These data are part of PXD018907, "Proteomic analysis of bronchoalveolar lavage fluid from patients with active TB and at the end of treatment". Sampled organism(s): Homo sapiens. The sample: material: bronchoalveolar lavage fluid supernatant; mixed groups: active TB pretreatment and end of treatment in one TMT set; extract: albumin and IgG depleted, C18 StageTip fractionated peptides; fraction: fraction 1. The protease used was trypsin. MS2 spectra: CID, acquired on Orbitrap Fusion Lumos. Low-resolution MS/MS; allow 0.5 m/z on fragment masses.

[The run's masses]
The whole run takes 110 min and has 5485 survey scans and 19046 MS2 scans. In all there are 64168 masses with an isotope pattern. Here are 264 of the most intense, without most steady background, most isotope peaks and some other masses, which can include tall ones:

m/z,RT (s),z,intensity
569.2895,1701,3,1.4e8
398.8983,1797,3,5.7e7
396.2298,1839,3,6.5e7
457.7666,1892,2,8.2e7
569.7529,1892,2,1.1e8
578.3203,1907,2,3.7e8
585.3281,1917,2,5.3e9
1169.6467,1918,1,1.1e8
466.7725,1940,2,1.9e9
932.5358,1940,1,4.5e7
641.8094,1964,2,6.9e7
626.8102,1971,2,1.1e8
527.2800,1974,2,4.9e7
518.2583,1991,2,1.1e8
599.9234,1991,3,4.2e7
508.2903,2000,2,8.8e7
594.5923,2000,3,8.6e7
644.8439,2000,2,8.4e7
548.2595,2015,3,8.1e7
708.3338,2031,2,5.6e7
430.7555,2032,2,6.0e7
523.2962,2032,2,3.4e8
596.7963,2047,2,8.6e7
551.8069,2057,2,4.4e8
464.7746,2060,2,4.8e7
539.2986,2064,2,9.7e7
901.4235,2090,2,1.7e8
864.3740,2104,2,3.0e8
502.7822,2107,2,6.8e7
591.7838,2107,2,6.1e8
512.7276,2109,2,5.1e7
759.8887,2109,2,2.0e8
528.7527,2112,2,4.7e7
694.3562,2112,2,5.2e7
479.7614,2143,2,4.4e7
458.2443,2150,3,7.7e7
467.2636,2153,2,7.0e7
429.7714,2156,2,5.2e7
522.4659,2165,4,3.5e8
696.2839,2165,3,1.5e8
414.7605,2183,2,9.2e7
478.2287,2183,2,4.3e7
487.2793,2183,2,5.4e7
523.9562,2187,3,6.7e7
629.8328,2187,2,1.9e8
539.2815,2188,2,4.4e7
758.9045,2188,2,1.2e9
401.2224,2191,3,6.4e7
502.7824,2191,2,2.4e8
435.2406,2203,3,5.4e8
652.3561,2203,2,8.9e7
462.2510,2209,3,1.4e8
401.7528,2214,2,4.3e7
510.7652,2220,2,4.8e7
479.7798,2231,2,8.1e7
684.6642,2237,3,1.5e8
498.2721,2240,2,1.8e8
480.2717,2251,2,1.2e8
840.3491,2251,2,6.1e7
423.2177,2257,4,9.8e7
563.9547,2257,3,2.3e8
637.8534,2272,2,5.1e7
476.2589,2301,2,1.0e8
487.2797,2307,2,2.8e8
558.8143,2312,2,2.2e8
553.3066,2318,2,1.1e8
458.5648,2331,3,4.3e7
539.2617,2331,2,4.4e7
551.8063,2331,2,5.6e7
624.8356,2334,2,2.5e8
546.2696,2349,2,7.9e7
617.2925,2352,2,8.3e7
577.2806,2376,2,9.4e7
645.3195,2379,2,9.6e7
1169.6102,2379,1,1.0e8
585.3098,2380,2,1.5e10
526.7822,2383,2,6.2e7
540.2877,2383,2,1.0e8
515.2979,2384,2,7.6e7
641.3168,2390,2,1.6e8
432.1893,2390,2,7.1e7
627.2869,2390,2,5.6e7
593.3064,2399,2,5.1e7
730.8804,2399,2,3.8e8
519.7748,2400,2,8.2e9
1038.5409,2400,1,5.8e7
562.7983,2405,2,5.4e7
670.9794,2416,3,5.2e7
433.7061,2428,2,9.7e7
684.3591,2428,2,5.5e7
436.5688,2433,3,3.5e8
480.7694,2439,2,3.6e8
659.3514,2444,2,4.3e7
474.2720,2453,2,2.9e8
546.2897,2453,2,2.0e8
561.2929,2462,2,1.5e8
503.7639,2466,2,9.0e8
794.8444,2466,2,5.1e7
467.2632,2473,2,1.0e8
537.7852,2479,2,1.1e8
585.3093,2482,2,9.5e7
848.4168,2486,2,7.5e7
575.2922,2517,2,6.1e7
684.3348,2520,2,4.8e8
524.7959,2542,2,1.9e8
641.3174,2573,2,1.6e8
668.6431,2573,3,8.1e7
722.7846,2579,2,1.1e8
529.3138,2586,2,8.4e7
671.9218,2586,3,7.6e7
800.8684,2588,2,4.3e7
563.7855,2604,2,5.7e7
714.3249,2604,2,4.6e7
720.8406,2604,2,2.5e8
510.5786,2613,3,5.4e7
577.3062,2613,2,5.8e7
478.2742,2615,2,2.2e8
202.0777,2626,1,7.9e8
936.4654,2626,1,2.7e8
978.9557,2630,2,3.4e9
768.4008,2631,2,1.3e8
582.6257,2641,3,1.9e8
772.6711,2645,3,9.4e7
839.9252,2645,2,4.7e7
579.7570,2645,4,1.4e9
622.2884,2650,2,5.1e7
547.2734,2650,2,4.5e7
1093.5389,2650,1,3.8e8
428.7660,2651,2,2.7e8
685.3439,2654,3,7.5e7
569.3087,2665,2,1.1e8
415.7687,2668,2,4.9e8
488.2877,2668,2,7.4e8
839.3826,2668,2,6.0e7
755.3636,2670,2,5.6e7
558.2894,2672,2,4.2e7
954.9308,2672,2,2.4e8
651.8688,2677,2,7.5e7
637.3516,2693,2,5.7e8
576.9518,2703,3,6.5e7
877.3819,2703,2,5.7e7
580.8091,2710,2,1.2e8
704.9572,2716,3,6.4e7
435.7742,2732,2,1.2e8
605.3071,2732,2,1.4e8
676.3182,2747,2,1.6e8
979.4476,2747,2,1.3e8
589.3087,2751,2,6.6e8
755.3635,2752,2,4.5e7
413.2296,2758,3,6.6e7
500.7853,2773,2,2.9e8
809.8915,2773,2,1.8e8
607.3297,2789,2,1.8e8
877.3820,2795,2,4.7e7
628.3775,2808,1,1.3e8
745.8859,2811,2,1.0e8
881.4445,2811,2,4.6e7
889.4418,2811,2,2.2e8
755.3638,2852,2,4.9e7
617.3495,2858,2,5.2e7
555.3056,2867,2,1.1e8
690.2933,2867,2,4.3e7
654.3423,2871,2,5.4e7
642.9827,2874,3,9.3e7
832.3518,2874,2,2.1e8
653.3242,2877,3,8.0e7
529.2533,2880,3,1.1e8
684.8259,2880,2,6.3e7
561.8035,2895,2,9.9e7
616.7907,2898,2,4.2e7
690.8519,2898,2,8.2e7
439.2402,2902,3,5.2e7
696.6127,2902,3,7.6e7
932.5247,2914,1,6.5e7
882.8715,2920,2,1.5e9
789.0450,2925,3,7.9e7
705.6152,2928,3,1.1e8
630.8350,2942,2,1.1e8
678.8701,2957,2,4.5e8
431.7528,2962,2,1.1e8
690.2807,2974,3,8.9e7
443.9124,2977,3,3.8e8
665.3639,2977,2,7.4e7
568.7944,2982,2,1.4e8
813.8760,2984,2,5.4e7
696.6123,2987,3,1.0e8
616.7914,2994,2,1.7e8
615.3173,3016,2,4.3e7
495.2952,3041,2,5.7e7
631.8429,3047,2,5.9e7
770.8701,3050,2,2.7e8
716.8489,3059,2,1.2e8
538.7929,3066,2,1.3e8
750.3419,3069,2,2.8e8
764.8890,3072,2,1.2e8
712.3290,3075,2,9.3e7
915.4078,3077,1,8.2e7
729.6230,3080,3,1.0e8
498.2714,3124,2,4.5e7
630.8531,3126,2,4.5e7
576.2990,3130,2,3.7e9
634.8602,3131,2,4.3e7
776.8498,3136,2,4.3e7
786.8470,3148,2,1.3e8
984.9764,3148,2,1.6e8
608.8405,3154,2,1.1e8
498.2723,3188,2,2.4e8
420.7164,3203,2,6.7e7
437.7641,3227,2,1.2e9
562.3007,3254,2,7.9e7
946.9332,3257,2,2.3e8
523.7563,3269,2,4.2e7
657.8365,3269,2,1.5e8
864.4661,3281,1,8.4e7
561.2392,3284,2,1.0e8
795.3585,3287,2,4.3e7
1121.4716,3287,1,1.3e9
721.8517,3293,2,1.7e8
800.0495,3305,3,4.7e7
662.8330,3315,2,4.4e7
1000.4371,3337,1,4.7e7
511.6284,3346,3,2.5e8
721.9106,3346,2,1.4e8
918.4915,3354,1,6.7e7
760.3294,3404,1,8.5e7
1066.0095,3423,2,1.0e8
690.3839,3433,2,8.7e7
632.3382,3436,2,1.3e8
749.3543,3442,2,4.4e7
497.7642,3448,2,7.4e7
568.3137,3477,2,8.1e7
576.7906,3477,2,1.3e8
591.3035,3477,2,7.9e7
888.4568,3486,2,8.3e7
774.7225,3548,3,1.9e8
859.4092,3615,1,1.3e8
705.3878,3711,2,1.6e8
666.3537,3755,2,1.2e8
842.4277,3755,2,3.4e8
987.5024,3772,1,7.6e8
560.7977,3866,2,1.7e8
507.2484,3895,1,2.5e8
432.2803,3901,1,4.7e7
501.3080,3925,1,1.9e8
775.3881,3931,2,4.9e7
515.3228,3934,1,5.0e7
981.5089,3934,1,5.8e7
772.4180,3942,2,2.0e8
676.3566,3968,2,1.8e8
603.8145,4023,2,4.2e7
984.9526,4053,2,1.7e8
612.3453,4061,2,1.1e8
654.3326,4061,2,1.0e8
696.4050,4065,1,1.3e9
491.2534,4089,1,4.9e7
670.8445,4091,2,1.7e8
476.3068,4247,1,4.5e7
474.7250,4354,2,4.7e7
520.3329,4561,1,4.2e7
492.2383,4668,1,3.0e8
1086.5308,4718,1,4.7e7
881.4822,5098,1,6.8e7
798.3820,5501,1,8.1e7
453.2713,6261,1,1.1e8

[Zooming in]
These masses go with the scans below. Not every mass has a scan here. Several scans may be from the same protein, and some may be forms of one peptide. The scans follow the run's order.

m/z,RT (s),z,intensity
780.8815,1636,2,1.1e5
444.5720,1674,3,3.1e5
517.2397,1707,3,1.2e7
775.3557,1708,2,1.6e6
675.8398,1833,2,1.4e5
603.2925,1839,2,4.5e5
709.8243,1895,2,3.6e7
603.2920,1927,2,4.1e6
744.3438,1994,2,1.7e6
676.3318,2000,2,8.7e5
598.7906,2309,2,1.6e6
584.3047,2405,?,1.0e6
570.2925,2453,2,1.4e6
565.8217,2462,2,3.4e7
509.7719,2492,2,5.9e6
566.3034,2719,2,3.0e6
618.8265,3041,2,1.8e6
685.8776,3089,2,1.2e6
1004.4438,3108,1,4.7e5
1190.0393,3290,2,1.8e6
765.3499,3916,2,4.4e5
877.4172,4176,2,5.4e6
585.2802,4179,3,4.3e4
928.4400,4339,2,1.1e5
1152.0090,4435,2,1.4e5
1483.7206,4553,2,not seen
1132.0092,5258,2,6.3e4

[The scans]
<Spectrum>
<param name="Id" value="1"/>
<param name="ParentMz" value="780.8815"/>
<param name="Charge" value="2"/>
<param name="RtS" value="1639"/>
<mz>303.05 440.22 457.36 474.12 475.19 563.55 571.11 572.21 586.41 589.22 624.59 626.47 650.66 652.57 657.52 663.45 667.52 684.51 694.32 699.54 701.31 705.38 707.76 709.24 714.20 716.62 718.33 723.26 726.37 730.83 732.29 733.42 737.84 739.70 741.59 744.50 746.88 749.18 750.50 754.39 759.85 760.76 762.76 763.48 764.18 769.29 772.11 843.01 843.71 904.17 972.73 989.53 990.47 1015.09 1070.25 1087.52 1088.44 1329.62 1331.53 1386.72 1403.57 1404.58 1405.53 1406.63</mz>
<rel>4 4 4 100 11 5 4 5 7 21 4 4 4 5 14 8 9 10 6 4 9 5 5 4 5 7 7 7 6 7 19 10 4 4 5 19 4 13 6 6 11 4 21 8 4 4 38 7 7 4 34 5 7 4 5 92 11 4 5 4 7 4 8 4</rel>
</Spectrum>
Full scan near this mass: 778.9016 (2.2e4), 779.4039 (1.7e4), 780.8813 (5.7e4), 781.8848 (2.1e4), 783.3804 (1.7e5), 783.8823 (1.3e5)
Identified fragments: 303.05 [y3 +AGR] | 474.12 [y5 +GN] | 589.22 [y6 +N[Deamidated]] | 718.33 [y7 +E] | 586.41 [b4] | 657.52 [b5 +A] | 744.50 [b6 +S] | 972.73 [b8 +VE] | 1087.52 [b9 +N[Deamidated]] | 1329.62 [b12 +GNA] | 1386.72 [b13 +G] | 457.36 [y5-NH3] | 572.21 [y6-NH3] | 701.31 [y7-NH3] | 440.22 [b3-H2O] | 726.37 [b6-H2O] | 772.11 [prec-H2O++] | 475.19 [y5 M+1] | 1088.44 [b9 M+1]
Best hit: [TMT6plex]-GGNQASVEN[Deamidated]GNAGR
Probability correct: 0.99
Source protein: Extracellular superoxide dismutase [Cu-Zn] (SOD3, P08294)

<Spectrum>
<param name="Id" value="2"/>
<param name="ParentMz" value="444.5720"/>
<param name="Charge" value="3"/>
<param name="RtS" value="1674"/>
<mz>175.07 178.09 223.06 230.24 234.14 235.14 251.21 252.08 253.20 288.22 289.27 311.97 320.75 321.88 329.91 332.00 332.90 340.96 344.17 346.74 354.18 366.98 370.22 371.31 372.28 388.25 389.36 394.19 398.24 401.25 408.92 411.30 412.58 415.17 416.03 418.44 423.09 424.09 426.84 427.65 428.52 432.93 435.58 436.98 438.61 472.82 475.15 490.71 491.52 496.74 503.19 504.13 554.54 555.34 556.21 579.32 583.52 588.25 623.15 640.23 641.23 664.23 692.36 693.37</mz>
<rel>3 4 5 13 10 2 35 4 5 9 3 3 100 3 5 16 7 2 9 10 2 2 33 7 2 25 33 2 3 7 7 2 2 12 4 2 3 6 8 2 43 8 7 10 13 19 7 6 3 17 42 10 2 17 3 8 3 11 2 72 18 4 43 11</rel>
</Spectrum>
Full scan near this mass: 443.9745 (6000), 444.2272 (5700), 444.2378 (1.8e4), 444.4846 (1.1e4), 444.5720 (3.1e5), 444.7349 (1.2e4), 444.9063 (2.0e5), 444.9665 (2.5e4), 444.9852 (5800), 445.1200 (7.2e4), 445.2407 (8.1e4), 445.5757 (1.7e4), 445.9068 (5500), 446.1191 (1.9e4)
Identified fragments: 175.07 [y1 +R] | 388.25 [y3 +VN] | 640.23 [y5 +HD] | 320.75 [y5++] | 389.36 [y6++ +H] | 555.34 [b3 +[TMT6plex]-PDL] | 692.36 [b4 +H] | 346.74 [b4++] | 415.17 [b5++ +H] | 472.82 [b6++ +D] | 579.32 [b8++ +VN] | 370.22 [y3-H2O] | 503.19 [y4 or y8++] | 438.61 [prec-H2O+++] | 371.31 [y3-H2O M+1] | 556.21 [b3 M+1] | 641.23 [y5 M+1] | 693.37 [b4 M+1]
Best hit: [TMT6plex]-PDLHHDVNR
Probability correct: 0.99
Source protein: Attractin (ATRN, O75882)

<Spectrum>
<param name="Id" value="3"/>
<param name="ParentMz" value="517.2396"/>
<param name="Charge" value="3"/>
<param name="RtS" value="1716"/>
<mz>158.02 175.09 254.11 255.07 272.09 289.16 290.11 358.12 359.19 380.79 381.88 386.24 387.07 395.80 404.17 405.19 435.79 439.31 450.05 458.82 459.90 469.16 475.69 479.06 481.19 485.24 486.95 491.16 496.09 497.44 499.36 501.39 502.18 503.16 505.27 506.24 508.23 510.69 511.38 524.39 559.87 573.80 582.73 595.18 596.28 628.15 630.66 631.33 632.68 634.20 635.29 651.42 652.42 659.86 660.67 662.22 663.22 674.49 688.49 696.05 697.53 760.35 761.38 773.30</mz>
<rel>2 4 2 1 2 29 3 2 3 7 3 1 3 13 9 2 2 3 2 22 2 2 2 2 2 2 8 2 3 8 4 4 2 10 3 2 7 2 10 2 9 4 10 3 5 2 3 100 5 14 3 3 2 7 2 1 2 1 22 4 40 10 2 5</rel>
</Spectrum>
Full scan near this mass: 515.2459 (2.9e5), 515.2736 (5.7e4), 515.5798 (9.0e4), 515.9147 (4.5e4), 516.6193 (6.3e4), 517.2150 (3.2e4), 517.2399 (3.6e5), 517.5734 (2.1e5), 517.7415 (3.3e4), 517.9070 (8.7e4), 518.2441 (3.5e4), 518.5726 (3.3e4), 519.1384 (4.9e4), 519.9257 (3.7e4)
Identified fragments: 175.09 [y1 +R] | 289.16 [y3 +GG] | 404.17 [y4 +N[Deamidated]] | 503.16 [y5 +V] | 663.22 [y6 +C[Carbamidomethyl]] | 760.35 [y7 +P] | 380.79 [y7++] | 458.82 [y8++ +R] | 596.28 [y10++ +C[Carbamidomethyl]D] | 359.19 [b1 +[TMT6plex]-E] | 634.20 [b3 +C[Carbamidomethyl]D] | 395.80 [b4++ +R] | 573.80 [b7++ +PC[Carbamidomethyl]V] | 631.33 [b8++ +N[Deamidated]] | 659.86 [b9++ +G] | 688.49 [b10++ +G] | 773.30 [b4-NH3] | 511.38 [prec-H2O+++] | 405.19 [y4 M+1] | 635.29 [b3 M+1] | 761.38 [y7 M+1]
Best hit: [TMT6plex]-EC[Carbamidomethyl]DRPC[Carbamidomethyl]VN[Deamidated]GGR
Probability correct: 0.99
Source protein: Attractin (ATRN, O75882)

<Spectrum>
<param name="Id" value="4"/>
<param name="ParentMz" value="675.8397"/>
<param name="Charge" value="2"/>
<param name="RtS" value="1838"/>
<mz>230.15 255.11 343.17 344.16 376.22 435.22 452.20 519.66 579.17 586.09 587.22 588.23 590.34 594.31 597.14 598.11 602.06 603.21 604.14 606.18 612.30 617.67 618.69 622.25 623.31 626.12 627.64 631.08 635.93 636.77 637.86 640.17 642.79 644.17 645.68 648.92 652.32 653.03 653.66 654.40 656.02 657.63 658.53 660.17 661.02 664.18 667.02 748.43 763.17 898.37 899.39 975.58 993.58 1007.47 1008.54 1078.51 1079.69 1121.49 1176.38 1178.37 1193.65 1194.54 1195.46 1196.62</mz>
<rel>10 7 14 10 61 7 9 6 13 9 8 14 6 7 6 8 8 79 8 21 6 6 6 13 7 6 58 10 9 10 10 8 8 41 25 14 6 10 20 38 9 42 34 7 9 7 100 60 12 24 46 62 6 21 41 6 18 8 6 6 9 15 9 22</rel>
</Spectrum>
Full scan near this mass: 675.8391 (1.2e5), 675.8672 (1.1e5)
Identified fragments: 376.22 [y1 +K[TMT6plex]] | 588.23 [y3 +PD] | 748.43 [y4 +C[Carbamidomethyl]] | 1007.47 [y7 +GSD] | 603.21 [b4] | 763.17 [b5 +C[Carbamidomethyl]] | 975.58 [b7 +PD] | 667.02 [prec-H2O++] | 604.14 [b4 M+1]
Best hit: [TMT6plex]-NGSDC[Carbamidomethyl]PDK[TMT6plex]
Probability correct: 0.90
Source protein: Lactotransferrin (LTF, P02788)

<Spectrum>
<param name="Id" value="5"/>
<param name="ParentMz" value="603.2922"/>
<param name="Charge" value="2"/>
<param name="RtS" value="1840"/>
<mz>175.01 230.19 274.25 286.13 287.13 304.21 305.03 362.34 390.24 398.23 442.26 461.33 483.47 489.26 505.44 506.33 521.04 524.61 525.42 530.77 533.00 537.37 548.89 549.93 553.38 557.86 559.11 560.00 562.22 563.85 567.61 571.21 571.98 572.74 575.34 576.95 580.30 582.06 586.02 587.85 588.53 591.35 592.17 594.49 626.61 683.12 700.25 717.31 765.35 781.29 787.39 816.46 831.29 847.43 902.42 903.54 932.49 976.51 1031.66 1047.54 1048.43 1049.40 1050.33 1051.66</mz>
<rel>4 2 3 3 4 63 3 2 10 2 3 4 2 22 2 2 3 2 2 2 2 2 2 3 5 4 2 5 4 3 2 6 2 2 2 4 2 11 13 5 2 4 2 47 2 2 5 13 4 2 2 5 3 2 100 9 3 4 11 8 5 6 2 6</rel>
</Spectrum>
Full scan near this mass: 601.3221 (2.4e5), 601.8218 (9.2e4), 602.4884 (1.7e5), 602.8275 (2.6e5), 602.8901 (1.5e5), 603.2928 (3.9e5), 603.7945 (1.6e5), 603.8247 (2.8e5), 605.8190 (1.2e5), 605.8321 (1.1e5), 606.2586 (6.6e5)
Identified fragments: 175.01 [y1 +R] | 304.21 [y2 +E] | 717.31 [y6] | 816.46 [y7 +V] | 390.24 [b1 +[TMT6plex]-C[Carbamidomethyl]] | 489.26 [b2 +V] | 586.02 [b3 +P] | 787.39 [b5 +NS] | 902.42 [b6 +N[Deamidated]] | 1031.66 [b7 +E] | 286.13 [y2-H2O] | 287.13 [y2-NH3] | 362.34 [a1] | 461.33 [a2] | 594.49 [prec-H2O++] | 903.54 [b6 M+1]
Best hit: [TMT6plex]-C[Carbamidomethyl]VPNSN[Deamidated]ER
Probability correct: 0.99
Source protein: Lactotransferrin (LTF, P02788)

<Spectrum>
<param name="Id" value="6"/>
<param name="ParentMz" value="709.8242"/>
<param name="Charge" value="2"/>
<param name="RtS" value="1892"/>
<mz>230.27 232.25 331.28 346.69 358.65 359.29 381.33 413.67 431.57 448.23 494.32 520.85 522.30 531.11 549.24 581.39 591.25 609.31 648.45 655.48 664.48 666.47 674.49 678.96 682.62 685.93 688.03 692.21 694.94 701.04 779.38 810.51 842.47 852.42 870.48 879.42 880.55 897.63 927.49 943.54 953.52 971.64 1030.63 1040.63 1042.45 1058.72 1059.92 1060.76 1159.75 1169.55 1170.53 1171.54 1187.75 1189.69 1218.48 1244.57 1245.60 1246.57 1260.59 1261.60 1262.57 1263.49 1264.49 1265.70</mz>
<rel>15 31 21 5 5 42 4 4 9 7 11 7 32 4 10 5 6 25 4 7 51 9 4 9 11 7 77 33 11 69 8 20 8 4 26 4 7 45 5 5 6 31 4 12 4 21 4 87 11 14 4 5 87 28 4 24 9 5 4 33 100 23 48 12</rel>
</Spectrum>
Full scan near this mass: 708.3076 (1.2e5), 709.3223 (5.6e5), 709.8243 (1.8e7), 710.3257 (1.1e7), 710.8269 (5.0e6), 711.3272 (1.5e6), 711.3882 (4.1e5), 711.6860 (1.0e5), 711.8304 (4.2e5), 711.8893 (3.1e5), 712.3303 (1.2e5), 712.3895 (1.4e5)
Identified fragments: 232.25 [y2 +GR] | 448.23 [y4 +SE] | 549.24 [y5 +T] | 810.51 [y7 +TC[Carbamidomethyl]] | 897.63 [y8 +S] | 1060.76 [y9 +Y] | 359.29 [b1 +[TMT6plex]-E] | 522.30 [b2 +Y] | 609.31 [b3 +S] | 870.48 [b5 +TC[Carbamidomethyl]] | 971.64 [b6 +T] | 1058.72 [b7 +S] | 1187.75 [b8 +E] | 1244.57 [b9 +G] | 879.42 [y8-H2O] | 880.55 [y8-NH3] | 1042.45 [y9-H2O] | 591.25 [b3-H2O] | 852.42 [b5-H2O] | 953.52 [b6-H2O] | 1040.63 [b7-H2O] | 1169.55 [b8-H2O] | 331.28 [a1] | 494.32 [a2] | 581.39 [a3] | 682.62 [a4] | 842.47 [a5] | 943.54 [a6] | 1030.63 [a7] | 701.04 [prec-H2O++] | 1170.53 [b8-H2O M+1] | 1245.60 [b9 M+1]
Best hit: [TMT6plex]-EYSTC[Carbamidomethyl]TSEGR
Probability correct: 0.99
Source protein: Matrix metalloproteinase-9 (MMP9, P14780)

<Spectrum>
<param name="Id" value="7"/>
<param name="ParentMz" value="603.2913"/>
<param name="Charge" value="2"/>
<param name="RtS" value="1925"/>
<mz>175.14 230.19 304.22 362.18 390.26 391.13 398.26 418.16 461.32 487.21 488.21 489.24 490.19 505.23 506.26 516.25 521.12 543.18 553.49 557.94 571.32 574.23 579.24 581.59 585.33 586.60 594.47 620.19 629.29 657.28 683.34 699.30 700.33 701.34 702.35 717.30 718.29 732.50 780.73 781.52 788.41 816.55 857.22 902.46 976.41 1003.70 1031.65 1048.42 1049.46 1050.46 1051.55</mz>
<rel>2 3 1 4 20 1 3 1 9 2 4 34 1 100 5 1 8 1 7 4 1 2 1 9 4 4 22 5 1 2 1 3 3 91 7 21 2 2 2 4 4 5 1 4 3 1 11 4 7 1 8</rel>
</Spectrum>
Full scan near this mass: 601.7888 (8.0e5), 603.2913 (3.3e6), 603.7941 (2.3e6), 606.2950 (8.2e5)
The same precursor as scan 5. A modification may sit on another residue here, which would move the fragments between the two sites. The peaks in common include scan 5's b1, b2, b6, b7, y1, y2, y6 and y7.
Identified fragments: 175.14 [y1 +R] | 304.22 [y2 +E] | 505.23 [y4 +SN] | 620.19 [y5 +N[Deamidated]] | 717.30 [y6 +P] | 816.55 [y7 +V] | 390.26 [b1 +[TMT6plex]-C[Carbamidomethyl]] | 489.24 [b2 +V] | 701.34 [b4 +PN[Deamidated]] | 788.41 [b5 +S] | 902.46 [b6 +N] | 1031.65 [b7 +E] | 487.21 [y4-H2O] | 488.21 [y4-NH3] | 699.30 [y6-H2O] | 700.33 [y6-NH3] | 683.34 [b4-H2O] | 362.18 [a1] | 461.32 [a2] | 594.47 [prec-H2O++] | 391.13 [b1 M+1] | 490.19 [b2 M+1] | 506.26 [y4 M+1] | 702.35 [b4 M+1] | 718.29 [y6 M+1]
Best hit: [TMT6plex]-C[Carbamidomethyl]VPN[Deamidated]SNER
Probability correct: 0.99
Source protein: Lactotransferrin (LTF, P02788)

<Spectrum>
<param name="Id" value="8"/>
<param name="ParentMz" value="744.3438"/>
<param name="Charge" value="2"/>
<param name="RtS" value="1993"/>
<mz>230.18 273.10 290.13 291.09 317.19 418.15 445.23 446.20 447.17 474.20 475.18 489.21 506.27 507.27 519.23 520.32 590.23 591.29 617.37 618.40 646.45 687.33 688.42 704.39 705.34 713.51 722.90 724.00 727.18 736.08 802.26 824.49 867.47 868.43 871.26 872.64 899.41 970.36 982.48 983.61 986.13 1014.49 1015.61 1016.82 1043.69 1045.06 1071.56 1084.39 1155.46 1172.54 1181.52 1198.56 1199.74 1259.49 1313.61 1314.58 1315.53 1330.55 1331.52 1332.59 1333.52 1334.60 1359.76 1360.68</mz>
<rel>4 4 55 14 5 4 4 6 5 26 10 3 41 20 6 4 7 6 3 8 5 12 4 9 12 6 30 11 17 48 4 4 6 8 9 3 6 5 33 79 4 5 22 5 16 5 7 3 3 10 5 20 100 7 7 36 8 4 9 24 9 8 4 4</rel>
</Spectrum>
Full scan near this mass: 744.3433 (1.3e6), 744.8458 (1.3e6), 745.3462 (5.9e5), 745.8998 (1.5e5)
Identified fragments: 290.13 [y2 +DR] | 506.27 [y4 +TD] | 317.19 [b1 +[TMT6plex]-S] | 418.15 [b2 +T] | 519.23 [b3 +T] | 590.23 [b4 +A] | 704.39 [b5 +N] | 867.47 [b6 +Y] | 982.48 [b7 +D] | 1198.56 [b9 +TD] | 1313.61 [b10 +D] | 273.10 [y2-NH3] | 489.21 [y4-NH3] | 687.33 [b5-NH3] | 1181.52 [b9-NH3] | 688.42 [b5-NH3 M+1]
Best hit: [TMT6plex]-STTANYDTDDR
Probability correct: 0.99
Source protein: Matrix metalloproteinase-9 (MMP9, P14780)

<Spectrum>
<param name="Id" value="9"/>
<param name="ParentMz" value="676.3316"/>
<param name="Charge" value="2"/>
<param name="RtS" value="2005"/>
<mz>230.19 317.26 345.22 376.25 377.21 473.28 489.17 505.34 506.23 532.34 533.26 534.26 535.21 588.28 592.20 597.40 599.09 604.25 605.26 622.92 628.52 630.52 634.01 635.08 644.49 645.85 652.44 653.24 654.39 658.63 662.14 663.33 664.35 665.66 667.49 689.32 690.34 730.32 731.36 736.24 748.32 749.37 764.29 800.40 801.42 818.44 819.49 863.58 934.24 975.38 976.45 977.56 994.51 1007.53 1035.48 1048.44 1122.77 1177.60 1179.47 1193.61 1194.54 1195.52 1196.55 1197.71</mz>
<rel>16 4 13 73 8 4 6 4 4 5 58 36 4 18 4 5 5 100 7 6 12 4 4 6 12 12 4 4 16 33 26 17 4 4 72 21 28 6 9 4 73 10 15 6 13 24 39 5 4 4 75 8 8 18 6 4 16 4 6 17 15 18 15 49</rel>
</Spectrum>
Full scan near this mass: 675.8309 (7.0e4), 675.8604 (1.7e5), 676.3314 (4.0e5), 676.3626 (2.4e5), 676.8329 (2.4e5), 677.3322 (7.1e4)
Against scan 4, this peptide measures about 0.98 Da heavier. The peaks in common include scan 4's y1, y3, y4 and y7.
Identified fragments: 376.25 [y1 +K[TMT6plex]] | 588.28 [y3 +PD] | 748.32 [y4 +C[Carbamidomethyl]] | 1007.53 [y7 +GSD] | 345.22 [b1 +[TMT6plex]-N[Deamidated]] | 489.17 [b3 +GS] | 604.25 [b4 +D] | 764.29 [b5 +C[Carbamidomethyl]] | 976.45 [b7 +PD] | 473.28 [y2-H2O] | 730.32 [y4-H2O] | 731.36 [y4-NH3] | 317.26 [a1] | 667.49 [prec-H2O++] | 377.21 [y1 M+1] | 605.26 [b4 M+1] | 749.37 [y4 M+1] | 977.56 [b7 M+1]
Best hit: [TMT6plex]-N[Deamidated]GSDC[Carbamidomethyl]PDK[TMT6plex]
Probability correct: 0.99
Source protein: Lactotransferrin (LTF, P02788)

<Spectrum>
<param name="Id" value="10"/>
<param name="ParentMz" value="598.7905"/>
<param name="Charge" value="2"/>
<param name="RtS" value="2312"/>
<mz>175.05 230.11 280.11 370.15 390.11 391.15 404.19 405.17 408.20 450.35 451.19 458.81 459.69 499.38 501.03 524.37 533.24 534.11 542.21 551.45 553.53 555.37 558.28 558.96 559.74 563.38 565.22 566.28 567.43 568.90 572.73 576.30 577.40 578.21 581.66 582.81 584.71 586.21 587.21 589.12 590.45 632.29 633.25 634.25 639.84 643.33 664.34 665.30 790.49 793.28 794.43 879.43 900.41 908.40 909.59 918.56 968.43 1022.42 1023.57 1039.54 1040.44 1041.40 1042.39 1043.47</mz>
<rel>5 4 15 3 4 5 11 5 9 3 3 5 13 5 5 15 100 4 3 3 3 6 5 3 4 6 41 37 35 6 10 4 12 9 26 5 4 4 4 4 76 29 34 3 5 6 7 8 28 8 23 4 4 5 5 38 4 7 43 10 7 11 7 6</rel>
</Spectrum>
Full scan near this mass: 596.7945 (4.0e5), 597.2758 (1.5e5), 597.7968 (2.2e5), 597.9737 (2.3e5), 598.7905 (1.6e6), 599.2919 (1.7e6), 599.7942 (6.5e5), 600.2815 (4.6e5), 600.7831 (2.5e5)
Identified fragments: 175.05 [y1 +R] | 404.19 [y3 +ND] | 533.24 [y4 +E] | 632.29 [y5 +V] | 450.35 [b2 +[TMT6plex]-GY] | 565.22 [b3 +D] | 664.34 [b4 +V] | 793.28 [b5 +E] | 1022.42 [b7 +ND] | 879.43 [a6] | 534.11 [y4 M+1]
Best hit: [TMT6plex]-GYDVENDR
Probability correct: 0.95
Source protein: Alpha-actinin-4 (ACTN4, O43707)

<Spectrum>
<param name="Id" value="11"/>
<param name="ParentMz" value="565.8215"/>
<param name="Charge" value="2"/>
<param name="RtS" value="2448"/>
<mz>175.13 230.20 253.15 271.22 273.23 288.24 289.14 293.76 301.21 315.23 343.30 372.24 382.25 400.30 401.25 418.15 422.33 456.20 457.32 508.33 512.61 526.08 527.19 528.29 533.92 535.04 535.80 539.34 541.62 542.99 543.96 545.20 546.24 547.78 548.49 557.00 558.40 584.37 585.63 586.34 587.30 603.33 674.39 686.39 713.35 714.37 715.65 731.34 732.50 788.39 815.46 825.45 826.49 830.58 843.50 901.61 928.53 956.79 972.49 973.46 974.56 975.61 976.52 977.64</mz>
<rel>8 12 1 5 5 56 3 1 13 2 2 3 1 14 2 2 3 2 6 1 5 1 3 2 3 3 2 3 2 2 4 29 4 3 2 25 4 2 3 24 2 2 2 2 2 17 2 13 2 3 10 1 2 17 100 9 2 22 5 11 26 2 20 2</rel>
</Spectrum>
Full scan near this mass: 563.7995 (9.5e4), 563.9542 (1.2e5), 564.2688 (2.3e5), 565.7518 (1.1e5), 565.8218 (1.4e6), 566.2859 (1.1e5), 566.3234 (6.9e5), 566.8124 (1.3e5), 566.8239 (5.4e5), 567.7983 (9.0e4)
Identified fragments: 175.13 [y1 +R] | 288.24 [y2 +L] | 545.20 [y4 +QE] | 731.34 [y6 +GE] | 830.58 [y7 +V] | 301.21 [b1 +[TMT6plex]-A] | 400.30 [b2 +V] | 457.32 [b3 +G] | 586.34 [b4 +E] | 843.50 [b6 +QE] | 271.22 [y2-NH3] | 713.35 [y6-H2O] | 825.45 [b6-H2O] | 372.24 [a2] | 558.40 [a4] | 815.46 [a6] | 928.53 [a7] | 714.37 [b5 or y6-NH3] | 557.00 [prec-H2O++] | 401.25 [b2 M+1] | 546.24 [y4 M+1] | 587.30 [b4 M+1] | 732.50 [y6 M+1]
Best hit: [TMT6plex]-AVGEQELR
Probability correct: 0.99
Source protein: Lactotransferrin (LTF, P02788)

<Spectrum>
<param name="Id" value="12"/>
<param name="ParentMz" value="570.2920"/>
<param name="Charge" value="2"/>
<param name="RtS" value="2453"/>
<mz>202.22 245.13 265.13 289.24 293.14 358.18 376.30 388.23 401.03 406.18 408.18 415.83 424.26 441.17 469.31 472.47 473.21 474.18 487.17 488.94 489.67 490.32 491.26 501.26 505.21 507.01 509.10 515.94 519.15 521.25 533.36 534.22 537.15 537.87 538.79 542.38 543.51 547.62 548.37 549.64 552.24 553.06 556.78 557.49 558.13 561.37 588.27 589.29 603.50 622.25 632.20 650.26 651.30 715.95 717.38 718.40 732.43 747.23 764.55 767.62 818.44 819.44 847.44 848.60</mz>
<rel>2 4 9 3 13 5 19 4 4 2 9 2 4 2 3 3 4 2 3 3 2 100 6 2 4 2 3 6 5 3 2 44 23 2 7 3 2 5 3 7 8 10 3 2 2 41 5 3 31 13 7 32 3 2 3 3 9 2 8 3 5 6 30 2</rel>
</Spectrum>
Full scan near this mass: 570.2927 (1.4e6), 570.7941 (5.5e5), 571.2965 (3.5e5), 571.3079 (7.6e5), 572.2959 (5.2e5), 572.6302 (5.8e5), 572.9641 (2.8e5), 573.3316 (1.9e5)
Identified fragments: 376.30 [y1 +K[TMT6plex]] | 490.32 [y2 +N] | 603.50 [y3 +I] | 732.43 [y4 +E] | 847.44 [y5 +D] | 424.26 [y5++] | 293.14 [b2 +YE] | 408.18 [b3 +D] | 537.15 [b4 +E] | 650.26 [b5 +I] | 519.15 [b4-H2O] | 632.20 [b5-H2O] | 747.23 [b6-NH3] | 265.13 [a2] | 622.25 [a5] | 561.37 [prec-H2O++] | 491.26 [y2 M+1] | 651.30 [b5 M+1] | 848.60 [y5 M+1]
Best hit: YEDEINK[TMT6plex]
Probability correct: 0.99
Source protein: Keratin, type II cytoskeletal 1 (KRT1, P04264) (or a close relative), a common contaminant

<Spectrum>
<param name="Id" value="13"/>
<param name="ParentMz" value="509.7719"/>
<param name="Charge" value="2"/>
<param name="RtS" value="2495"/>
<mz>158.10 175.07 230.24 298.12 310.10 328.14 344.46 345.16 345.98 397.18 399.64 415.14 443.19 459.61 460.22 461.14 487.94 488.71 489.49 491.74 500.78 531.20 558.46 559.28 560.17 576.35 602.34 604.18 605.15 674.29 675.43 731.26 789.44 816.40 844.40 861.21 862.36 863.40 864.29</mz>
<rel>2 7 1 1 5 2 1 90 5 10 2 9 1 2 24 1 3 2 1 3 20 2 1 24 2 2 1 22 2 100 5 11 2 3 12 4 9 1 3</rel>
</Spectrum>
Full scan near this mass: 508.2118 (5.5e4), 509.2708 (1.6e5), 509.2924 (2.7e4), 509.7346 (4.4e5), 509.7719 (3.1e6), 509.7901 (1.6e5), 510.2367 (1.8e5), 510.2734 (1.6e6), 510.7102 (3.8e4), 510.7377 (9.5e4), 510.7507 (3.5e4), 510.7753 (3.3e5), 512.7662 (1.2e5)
Identified fragments: 175.07 [y1 +R] | 674.29 [y6] | 731.26 [b5] | 844.40 [b6 +I] | 816.40 [a6] | 345.16 [y3 or b1] | 460.22 [b2 or y4] | 559.28 [b3 or y5] | 500.78 [prec-H2O++] | 675.43 [y6 M+1]
Best hit: [TMT6plex]-DDVN[Deamidated]GIR
Probability correct: 0.75
Source protein: Matrix metalloproteinase-9 (MMP9, P14780), if the peptide is right

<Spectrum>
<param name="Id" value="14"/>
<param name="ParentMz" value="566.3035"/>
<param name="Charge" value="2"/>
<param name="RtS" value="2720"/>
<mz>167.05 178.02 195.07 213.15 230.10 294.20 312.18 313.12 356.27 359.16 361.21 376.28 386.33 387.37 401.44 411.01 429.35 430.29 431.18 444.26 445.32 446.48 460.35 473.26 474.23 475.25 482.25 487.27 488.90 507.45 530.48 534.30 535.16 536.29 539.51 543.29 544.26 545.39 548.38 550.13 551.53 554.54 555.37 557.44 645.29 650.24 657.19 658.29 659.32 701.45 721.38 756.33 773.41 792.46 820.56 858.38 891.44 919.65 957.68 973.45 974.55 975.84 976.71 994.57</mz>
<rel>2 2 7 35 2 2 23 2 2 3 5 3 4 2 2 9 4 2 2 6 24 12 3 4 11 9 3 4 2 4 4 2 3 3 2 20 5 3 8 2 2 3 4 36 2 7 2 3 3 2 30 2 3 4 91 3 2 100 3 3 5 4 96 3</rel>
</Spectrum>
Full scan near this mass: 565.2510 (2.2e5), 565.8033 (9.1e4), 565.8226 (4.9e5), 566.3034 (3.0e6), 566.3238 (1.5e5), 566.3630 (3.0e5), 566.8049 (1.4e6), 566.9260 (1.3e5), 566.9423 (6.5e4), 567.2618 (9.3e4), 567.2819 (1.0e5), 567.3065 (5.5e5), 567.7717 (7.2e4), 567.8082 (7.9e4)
Identified fragments: 213.15 [y2 +GH] | 312.18 [y3 +V] | 411.01 [y4 +V] | 482.25 [y5 +A] | 773.41 [y7 +QY] | 359.16 [b1 +[TMT6plex]-E] | 487.27 [b2 +Q] | 650.24 [b3 +Y] | 721.38 [b4 +A] | 820.56 [b5 +V] | 919.65 [b6 +V] | 976.71 [b7 +G] | 195.07 [y2-H2O] | 756.33 [y7-NH3] | 792.46 [a5] | 557.44 [prec-H2O++]
Best hit: [TMT6plex]-EQYAVVGH
Probability correct: 0.99
Source protein: Attractin (ATRN, O75882)

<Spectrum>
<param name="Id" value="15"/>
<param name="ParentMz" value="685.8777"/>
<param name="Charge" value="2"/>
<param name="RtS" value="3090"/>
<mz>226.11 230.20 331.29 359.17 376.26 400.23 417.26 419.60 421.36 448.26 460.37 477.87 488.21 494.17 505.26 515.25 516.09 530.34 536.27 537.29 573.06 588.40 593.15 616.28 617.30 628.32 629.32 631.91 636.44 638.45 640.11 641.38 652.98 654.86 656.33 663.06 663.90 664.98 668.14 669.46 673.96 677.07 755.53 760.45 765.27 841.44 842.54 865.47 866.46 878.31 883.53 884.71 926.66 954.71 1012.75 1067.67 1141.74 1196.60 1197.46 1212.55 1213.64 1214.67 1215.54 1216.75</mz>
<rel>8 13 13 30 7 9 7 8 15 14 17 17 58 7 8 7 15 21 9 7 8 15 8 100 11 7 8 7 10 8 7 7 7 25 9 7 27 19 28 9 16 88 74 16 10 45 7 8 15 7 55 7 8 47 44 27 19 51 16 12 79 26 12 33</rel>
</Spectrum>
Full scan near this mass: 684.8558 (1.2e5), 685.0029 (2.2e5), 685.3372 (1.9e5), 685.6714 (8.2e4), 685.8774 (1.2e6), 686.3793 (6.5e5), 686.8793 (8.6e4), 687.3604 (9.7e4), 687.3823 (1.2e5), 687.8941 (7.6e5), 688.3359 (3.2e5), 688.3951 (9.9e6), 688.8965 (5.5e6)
Identified fragments: 417.26 [y3 +LER] | 530.34 [y4 +L] | 755.53 [y6 +PQ] | 883.53 [y7 +Q] | 1012.75 [y8 +E] | 359.17 [b1 +[TMT6plex]-E] | 488.21 [b2 +E] | 616.28 [b3 +Q] | 841.44 [b5 +PQ] | 954.71 [b6 +L] | 1067.67 [b7 +L] | 1196.60 [b8 +E] | 400.23 [y3-NH3] | 641.38 [y5-NH3] | 865.47 [y7-H2O] | 866.46 [y7-NH3] | 331.29 [a1] | 460.37 [a2] | 588.40 [a3] | 677.07 [prec-H2O++] | 617.30 [b3 M+1] | 842.54 [b5 M+1] | 884.71 [y7 M+1] | 1197.46 [b8 M+1]
Best hit: [TMT6plex]-EEQPQLLER
Probability correct: 0.99
Source protein: Glutamate-rich protein 5 (ERICH5, Q6P6B1)

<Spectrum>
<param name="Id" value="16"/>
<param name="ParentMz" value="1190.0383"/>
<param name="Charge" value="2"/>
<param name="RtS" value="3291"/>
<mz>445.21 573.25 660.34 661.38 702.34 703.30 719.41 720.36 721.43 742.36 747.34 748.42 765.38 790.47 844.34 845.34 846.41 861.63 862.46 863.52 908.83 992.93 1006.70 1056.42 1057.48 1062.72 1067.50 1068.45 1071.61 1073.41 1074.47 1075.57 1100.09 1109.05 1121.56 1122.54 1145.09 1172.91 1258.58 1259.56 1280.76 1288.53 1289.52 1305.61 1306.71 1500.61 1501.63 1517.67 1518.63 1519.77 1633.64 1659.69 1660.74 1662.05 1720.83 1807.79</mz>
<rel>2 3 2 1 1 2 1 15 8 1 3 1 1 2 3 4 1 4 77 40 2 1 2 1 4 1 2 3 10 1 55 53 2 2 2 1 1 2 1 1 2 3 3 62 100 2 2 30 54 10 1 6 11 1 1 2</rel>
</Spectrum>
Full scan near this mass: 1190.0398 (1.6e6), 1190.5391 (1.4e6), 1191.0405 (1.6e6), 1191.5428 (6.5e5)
Identified fragments: 720.36 [y6] | 1305.61 [y11] | 1517.67 [y13 +PD] | 445.21 [b2 +[TMT6plex]-SQ] | 573.25 [b3 +Q] | 660.34 [b4 +S] | 747.34 [b5 +S] | 862.46 [b6 +D] | 1074.47 [b8 +PD] | 1659.69 [b13] | 703.30 [y6-NH3] | 1288.53 [y11-NH3] | 844.34 [b6-H2O] | 845.34 [b6-NH3] | 1057.48 [b8-NH3] | 661.38 [b4 M+1] | 721.43 [y6 M+1] | 748.42 [b5 M+1] | 846.41 [b6-NH3 M+1] | 863.52 [b6 M+1] | 1289.52 [y11-NH3 M+1]
Best hit: [TMT6plex]-SQQSSDPDPNC[Carbamidomethyl]VDRPVEGY
Probability correct: 0.99
Source protein: Lactotransferrin (LTF, P02788)

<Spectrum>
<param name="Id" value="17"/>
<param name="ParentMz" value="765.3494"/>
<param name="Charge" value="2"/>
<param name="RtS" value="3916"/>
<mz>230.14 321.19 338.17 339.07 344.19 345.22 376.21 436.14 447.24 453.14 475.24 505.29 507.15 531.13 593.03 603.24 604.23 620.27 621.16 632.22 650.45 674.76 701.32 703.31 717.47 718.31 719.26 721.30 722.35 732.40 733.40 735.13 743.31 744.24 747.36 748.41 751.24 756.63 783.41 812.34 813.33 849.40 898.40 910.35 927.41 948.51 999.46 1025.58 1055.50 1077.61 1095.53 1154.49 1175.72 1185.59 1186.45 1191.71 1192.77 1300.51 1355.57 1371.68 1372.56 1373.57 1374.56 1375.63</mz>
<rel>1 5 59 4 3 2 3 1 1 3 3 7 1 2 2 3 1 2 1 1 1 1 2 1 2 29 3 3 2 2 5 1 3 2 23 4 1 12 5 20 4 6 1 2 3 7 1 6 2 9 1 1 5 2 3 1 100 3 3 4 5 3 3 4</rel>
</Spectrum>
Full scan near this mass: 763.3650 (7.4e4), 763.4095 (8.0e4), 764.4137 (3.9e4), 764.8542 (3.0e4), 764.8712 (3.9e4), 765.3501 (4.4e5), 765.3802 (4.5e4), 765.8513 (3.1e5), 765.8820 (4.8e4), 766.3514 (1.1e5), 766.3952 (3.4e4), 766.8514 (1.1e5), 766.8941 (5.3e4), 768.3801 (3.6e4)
Identified fragments: 338.17 [y2 +YR] | 453.14 [y3 +D] | 812.34 [y6 +MVE] | 927.41 [y7 +D] | 1186.45 [y9 +MQ] | 344.19 [b1 +[TMT6plex]-N] | 475.24 [b2 +M] | 603.24 [b3 +Q] | 718.31 [b4 +D] | 849.40 [b5 +M] | 948.51 [b6 +V] | 1077.61 [b7 +E] | 1355.57 [b9 +DY] | 321.19 [y2-NH3] | 701.32 [b4-NH3] | 756.63 [prec-H2O++] | 604.23 [b3 M+1] | 719.26 [b4 M+1] | 813.33 [y6 M+1]
Best hit: [TMT6plex]-NMQDMVEDYR
Probability correct: 0.99
Source protein: Keratin, type II cytoskeletal 1 (KRT1, P04264) (or a close relative), a common contaminant

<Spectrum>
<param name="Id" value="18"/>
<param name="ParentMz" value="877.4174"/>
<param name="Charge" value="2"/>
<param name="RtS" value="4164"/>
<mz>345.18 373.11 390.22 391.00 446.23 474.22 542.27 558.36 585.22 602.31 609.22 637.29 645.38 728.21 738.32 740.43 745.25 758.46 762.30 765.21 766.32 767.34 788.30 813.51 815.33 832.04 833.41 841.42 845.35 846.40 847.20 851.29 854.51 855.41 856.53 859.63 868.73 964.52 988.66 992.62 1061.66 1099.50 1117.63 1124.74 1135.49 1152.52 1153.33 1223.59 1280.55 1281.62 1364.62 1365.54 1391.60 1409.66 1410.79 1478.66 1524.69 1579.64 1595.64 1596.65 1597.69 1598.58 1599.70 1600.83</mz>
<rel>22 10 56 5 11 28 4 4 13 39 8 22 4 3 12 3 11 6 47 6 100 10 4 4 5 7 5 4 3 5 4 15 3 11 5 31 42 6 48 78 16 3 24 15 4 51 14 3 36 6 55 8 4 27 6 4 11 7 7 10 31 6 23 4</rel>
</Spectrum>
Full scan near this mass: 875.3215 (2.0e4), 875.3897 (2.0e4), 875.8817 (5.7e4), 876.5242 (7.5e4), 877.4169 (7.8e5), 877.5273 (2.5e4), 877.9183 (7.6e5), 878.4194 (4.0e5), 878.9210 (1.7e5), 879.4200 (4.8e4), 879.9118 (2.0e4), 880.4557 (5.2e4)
Identified fragments: 390.22 [y3 +NTR] | 602.31 [y5 +PD] | 762.30 [y6 +C[Carbamidomethyl]] | 988.66 [y8 +LL] | 1117.63 [y9 +E] | 1280.55 [y10 +Y] | 1409.66 [y11 +E] | 345.18 [b1 +[TMT6plex]-D] | 474.22 [b2 +E] | 637.29 [b3 +Y] | 766.32 [b4 +E] | 992.62 [b6 +LL] | 1152.52 [b7 +C[Carbamidomethyl]] | 1364.62 [b9 +PD] | 1478.66 [b10 +N] | 1579.64 [b11 +T] | 585.22 [y5-NH3] | 745.25 [y6-NH3] | 1099.50 [y9-H2O] | 1391.60 [y11-H2O] | 1135.49 [b7-NH3] | 446.23 [a2] | 609.22 [a3] | 738.32 [a4] | 851.29 [a5] | 964.52 [a6] | 868.73 [prec-H2O++] | 767.34 [b4 M+1] | 1153.33 [b7 M+1] | 1281.62 [y10 M+1] | 1365.54 [b9 M+1] | 1410.79 [y11 M+1]
Best hit: [TMT6plex]-DEYELLC[Carbamidomethyl]PDNTR
Probability correct: 0.99
Source protein: Lactotransferrin (LTF, P02788)

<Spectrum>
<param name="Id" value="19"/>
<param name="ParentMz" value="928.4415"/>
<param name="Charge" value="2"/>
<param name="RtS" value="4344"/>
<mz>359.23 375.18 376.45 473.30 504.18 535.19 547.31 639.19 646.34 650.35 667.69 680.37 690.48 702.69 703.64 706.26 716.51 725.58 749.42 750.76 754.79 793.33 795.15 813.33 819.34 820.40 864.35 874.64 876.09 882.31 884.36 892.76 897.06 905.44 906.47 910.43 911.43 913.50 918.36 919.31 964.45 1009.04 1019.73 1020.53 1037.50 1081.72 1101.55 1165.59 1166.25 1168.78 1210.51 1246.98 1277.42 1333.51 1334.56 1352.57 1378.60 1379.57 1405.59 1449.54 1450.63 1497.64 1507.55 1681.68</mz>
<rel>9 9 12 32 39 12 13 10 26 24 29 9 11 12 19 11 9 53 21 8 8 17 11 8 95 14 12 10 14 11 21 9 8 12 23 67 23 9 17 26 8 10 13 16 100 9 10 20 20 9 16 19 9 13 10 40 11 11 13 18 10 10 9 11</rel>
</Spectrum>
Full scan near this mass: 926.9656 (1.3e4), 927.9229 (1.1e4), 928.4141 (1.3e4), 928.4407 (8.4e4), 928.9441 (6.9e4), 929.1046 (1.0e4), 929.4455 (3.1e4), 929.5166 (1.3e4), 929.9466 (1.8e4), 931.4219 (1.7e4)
Identified fragments: 375.18 [y3 +AER] | 504.18 [y4 +E] | 706.26 [y6 +SD] | 819.34 [y7 +L] | 1210.51 [y10 +FED] | 1497.64 [y13 +STV] | 749.42 [y13++] | 359.23 [b1 +[TMT6plex]-E] | 547.31 [b3 +ST] | 646.34 [b4 +V] | 793.33 [b5 +F] | 1037.50 [b7 +ED] | 1352.57 [b10 +LSD] | 1681.68 [b13 +EAE] | 919.31 [prec-H2O++] | 820.40 [y7 M+1]
Best hit: [TMT6plex]-ESTVFEDLSDEAER
Probability correct: 0.99
Source protein: Lactotransferrin (LTF, P02788)

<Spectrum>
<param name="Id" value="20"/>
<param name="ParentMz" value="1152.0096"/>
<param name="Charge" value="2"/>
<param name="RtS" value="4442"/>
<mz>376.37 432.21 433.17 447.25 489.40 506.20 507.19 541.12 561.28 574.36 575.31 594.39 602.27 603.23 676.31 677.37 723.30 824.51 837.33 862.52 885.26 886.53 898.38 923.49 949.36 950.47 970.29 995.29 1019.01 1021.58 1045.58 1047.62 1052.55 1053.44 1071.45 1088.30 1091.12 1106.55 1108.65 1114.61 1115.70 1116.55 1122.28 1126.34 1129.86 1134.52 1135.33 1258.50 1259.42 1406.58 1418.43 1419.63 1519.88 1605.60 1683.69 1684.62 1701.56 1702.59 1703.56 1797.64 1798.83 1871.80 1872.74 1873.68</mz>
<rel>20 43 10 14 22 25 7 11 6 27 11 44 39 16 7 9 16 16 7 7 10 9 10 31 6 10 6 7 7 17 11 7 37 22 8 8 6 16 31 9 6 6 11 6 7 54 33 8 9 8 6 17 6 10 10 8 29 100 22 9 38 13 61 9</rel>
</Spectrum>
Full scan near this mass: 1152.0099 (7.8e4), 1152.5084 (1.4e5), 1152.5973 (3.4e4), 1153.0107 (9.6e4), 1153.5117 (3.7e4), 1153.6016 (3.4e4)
Identified fragments: 506.20 [y4] | 898.38 [y7 +NYD] | 1258.50 [y11] | 1418.43 [y12 +C[Carbamidomethyl]] | 1701.56 [y14 +PW] | 1871.80 [y16 +GL] | 432.21 [b2 +[TMT6plex]-SD] | 489.40 [b3 +G] | 602.27 [b4 +L] | 885.26 [b6 +PW] | 1045.58 [b7 +C[Carbamidomethyl]] | 1519.88 [b12] | 1683.69 [y14-H2O] | 1114.61 [b8-H2O] | 574.36 [a4] | 1797.64 [b14 or y15-NH3] | 433.17 [b2 M+1] | 507.19 [y4 M+1] | 603.23 [b4 M+1] | 1115.70 [b8-H2O M+1]
Best hit: [TMT6plex]-SDGLPWC[Carbamidomethyl]STTANYDTDDR
Probability correct: 0.90
Source protein: Matrix metalloproteinase-9 (MMP9, P14780)

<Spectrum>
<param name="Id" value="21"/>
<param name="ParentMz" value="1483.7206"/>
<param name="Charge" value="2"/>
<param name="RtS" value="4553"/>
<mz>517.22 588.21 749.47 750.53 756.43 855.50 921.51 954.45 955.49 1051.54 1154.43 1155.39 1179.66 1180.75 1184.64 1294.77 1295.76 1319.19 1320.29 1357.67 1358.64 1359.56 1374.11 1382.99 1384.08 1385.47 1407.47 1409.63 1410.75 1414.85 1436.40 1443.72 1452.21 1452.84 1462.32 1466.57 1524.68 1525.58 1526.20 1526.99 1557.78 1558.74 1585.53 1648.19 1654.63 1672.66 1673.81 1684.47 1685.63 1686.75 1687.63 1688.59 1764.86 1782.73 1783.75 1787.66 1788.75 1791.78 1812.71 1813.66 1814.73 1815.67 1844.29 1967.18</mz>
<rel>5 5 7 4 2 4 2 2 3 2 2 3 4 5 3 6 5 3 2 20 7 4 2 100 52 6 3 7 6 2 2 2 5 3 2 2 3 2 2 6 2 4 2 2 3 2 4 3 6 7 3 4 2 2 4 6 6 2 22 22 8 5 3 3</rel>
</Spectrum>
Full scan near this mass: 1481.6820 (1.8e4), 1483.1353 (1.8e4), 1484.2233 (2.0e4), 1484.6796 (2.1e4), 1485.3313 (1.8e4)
Identified fragments: 749.47 [y7] | 921.51 [y9 +TA] | 1179.66 [y11 +EE] | 1294.77 [y12 +D] | 1409.63 [y13 +D] | 1524.68 [y14 +D] | 1782.73 [y16 +EE] | 517.22 [b3 +[TMT6plex]-GTE] | 588.21 [b4 +A] | 756.43 [b6 +PA] | 855.50 [b7 +V] | 954.45 [b8 +V] | 1184.64 [b10 +TE] | 1557.78 [b13 +EED] | 1672.66 [b14 +D] | 1787.66 [b15 +D] | 1764.86 [y16-H2O] | 1654.63 [b14-H2O] | 750.53 [y7 M+1] | 1410.75 [y13 M+1] | 1525.58 [y14 M+1] | 1788.75 [b15 M+1]
Best hit: [TMT6plex]-GTEAPAVVTEEEDDDEETAPPVIAPR
Probability correct: 0.90
Source protein: Serine/threonine-protein kinase PAK 2 (PAK2, Q13177)

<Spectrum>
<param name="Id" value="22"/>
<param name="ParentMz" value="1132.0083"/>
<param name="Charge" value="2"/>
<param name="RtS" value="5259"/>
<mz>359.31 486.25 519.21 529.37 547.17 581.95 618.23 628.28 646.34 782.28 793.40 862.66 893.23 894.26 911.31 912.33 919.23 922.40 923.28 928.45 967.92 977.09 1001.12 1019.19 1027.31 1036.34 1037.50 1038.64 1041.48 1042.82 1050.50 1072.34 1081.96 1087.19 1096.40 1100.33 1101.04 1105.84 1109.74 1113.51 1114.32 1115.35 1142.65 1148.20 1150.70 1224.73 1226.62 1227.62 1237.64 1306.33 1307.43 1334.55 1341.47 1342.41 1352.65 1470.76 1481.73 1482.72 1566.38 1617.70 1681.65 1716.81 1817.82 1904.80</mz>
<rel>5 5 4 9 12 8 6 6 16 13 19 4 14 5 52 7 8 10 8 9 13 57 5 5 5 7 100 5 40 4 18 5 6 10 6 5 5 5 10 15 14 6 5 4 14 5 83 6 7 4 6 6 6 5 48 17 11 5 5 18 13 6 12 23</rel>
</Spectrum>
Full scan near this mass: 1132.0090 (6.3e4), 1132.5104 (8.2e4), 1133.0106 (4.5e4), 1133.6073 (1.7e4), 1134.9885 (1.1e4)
Against scan 19, the neutral mass is about 407.13 Da heavier. Shared peaks include that scan's b1, b3, b4, b5, b7, b10 and b13. Moved by the same mass: that scan's y3 to 782.28 (y6 here), y4 to 911.31 (y7 here), y6 to 1113.51 (y9 here), y7 to 1226.62 (y10 here), y10 to 1617.70 (y13 here).
Identified fragments: 782.28 [y6] | 911.31 [y7 +E] | 1113.51 [y9 +SD] | 1226.62 [y10 +L] | 1341.47 [y11 +D] | 1470.76 [y12 +E] | 1617.70 [y13 +F] | 1716.81 [y14 +V] | 1817.82 [y15 +T] | 1904.80 [y16 +S] | 359.31 [b1 +[TMT6plex]-E] | 547.17 [b3 +ST] | 646.34 [b4 +V] | 793.40 [b5 +F] | 922.40 [b6 +E] | 1037.50 [b7 +D] | 1150.70 [b8 +L] | 1237.64 [b9 +S] | 1352.65 [b10 +D] | 1481.73 [b11 +E] | 1681.65 [b13 +AE] | 977.09 [b15++ +RD] | 1041.48 [b16++ +E] | 893.23 [y7-H2O] | 1096.40 [y9-NH3] | 529.37 [b3-H2O] | 628.28 [b4-H2O] | 1334.55 [b10-H2O] | 519.21 [a3] | 618.23 [a4] | 912.33 [y7 M+1] | 1038.64 [b7 M+1] | 1227.62 [y10 M+1] | 1342.41 [y11 M+1] | 1482.72 [b11 M+1]
Best hit: [TMT6plex]-ESTVFEDLSDEAERDEY
Probability correct: 0.99
Source protein: Lactotransferrin (LTF, P02788)

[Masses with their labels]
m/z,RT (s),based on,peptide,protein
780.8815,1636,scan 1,[TMT6plex]-GGNQASVEN[Deamidated]GNAGR,SOD3
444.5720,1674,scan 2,[TMT6plex]-PDLHHDVNR,ATRN
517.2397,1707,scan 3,[TMT6plex]-EC[Carbamidomethyl]DRPC[Carbamidomethyl]VN[Deamidated]GGR,ATRN
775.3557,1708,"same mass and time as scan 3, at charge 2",[TMT6plex]-EC[Carbamidomethyl]DRPC[Carbamidomethyl]VN[Deamidated]GGR,ATRN
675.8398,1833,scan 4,[TMT6plex]-NGSDC[Carbamidomethyl]PDK[TMT6plex],LTF
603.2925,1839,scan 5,[TMT6plex]-C[Carbamidomethyl]VPNSN[Deamidated]ER,LTF
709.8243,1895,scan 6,[TMT6plex]-EYSTC[Carbamidomethyl]TSEGR,MMP9
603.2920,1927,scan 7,[TMT6plex]-C[Carbamidomethyl]VPN[Deamidated]SNER,LTF
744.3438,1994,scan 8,[TMT6plex]-STTANYDTDDR,MMP9
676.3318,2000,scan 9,[TMT6plex]-N[Deamidated]GSDC[Carbamidomethyl]PDK[TMT6plex],LTF
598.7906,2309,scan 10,[TMT6plex]-GYDVENDR,ACTN4
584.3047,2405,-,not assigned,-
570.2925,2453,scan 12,YEDEINK[TMT6plex],"KRT1 (or a close relative), a contaminant"
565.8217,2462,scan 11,[TMT6plex]-AVGEQELR,LTF
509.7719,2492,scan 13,[TMT6plex]-DDVN[Deamidated]GIR (uncertain),"MMP9, if the peptide is right"
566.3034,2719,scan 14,[TMT6plex]-EQYAVVGH,ATRN
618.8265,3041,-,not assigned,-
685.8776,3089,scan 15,[TMT6plex]-EEQPQLLER,ERICH5
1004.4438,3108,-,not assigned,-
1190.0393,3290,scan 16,[TMT6plex]-SQQSSDPDPNC[Carbamidomethyl]VDRPVEGY,LTF
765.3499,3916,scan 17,[TMT6plex]-NMQDMVEDYR,"KRT1 (or a close relative), a contaminant"
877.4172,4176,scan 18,[TMT6plex]-DEYELLC[Carbamidomethyl]PDNTR,LTF
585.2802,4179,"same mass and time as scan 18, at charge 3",[TMT6plex]-DEYELLC[Carbamidomethyl]PDNTR,LTF
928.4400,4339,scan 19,[TMT6plex]-ESTVFEDLSDEAER,LTF
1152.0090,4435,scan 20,[TMT6plex]-SDGLPWC[Carbamidomethyl]STTANYDTDDR,MMP9
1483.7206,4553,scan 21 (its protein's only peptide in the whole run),[TMT6plex]-GTEAPAVVTEEEDDDEETAPPVIAPR,PAK2 (rests on one peptide)
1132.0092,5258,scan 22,[TMT6plex]-ESTVFEDLSDEAERDEY,LTF

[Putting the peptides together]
- Scans 2, 3 and 14: 3 peptides of Attractin (ATRN, O75882). These scans cover residues 100-110, 440-447 and 606-614 of its 1429 residues.
- Scans 4, 5, 7, 9, 11, 16, 18, 19 and 22: 7 peptides of Lactotransferrin (LTF, P02788). These scans cover residues 230-255, 368-375, 436-454, 536-543 and 642-649 of its 710 residues.
- Scans 6, 8 and 20: 3 peptides of Matrix metalloproteinase-9 (MMP9, P14780). These scans cover residues 250-267 and 357-366 of its 707 residues. Scan 13 may belong here too.
- Scans 12 and 17: 2 peptides of Keratin, type II cytoskeletal 1 (KRT1, P04264), a common contaminant. These scans cover residues 258-267 and 270-276 of its 644 residues. 1 of the peptides could also come from a close relative.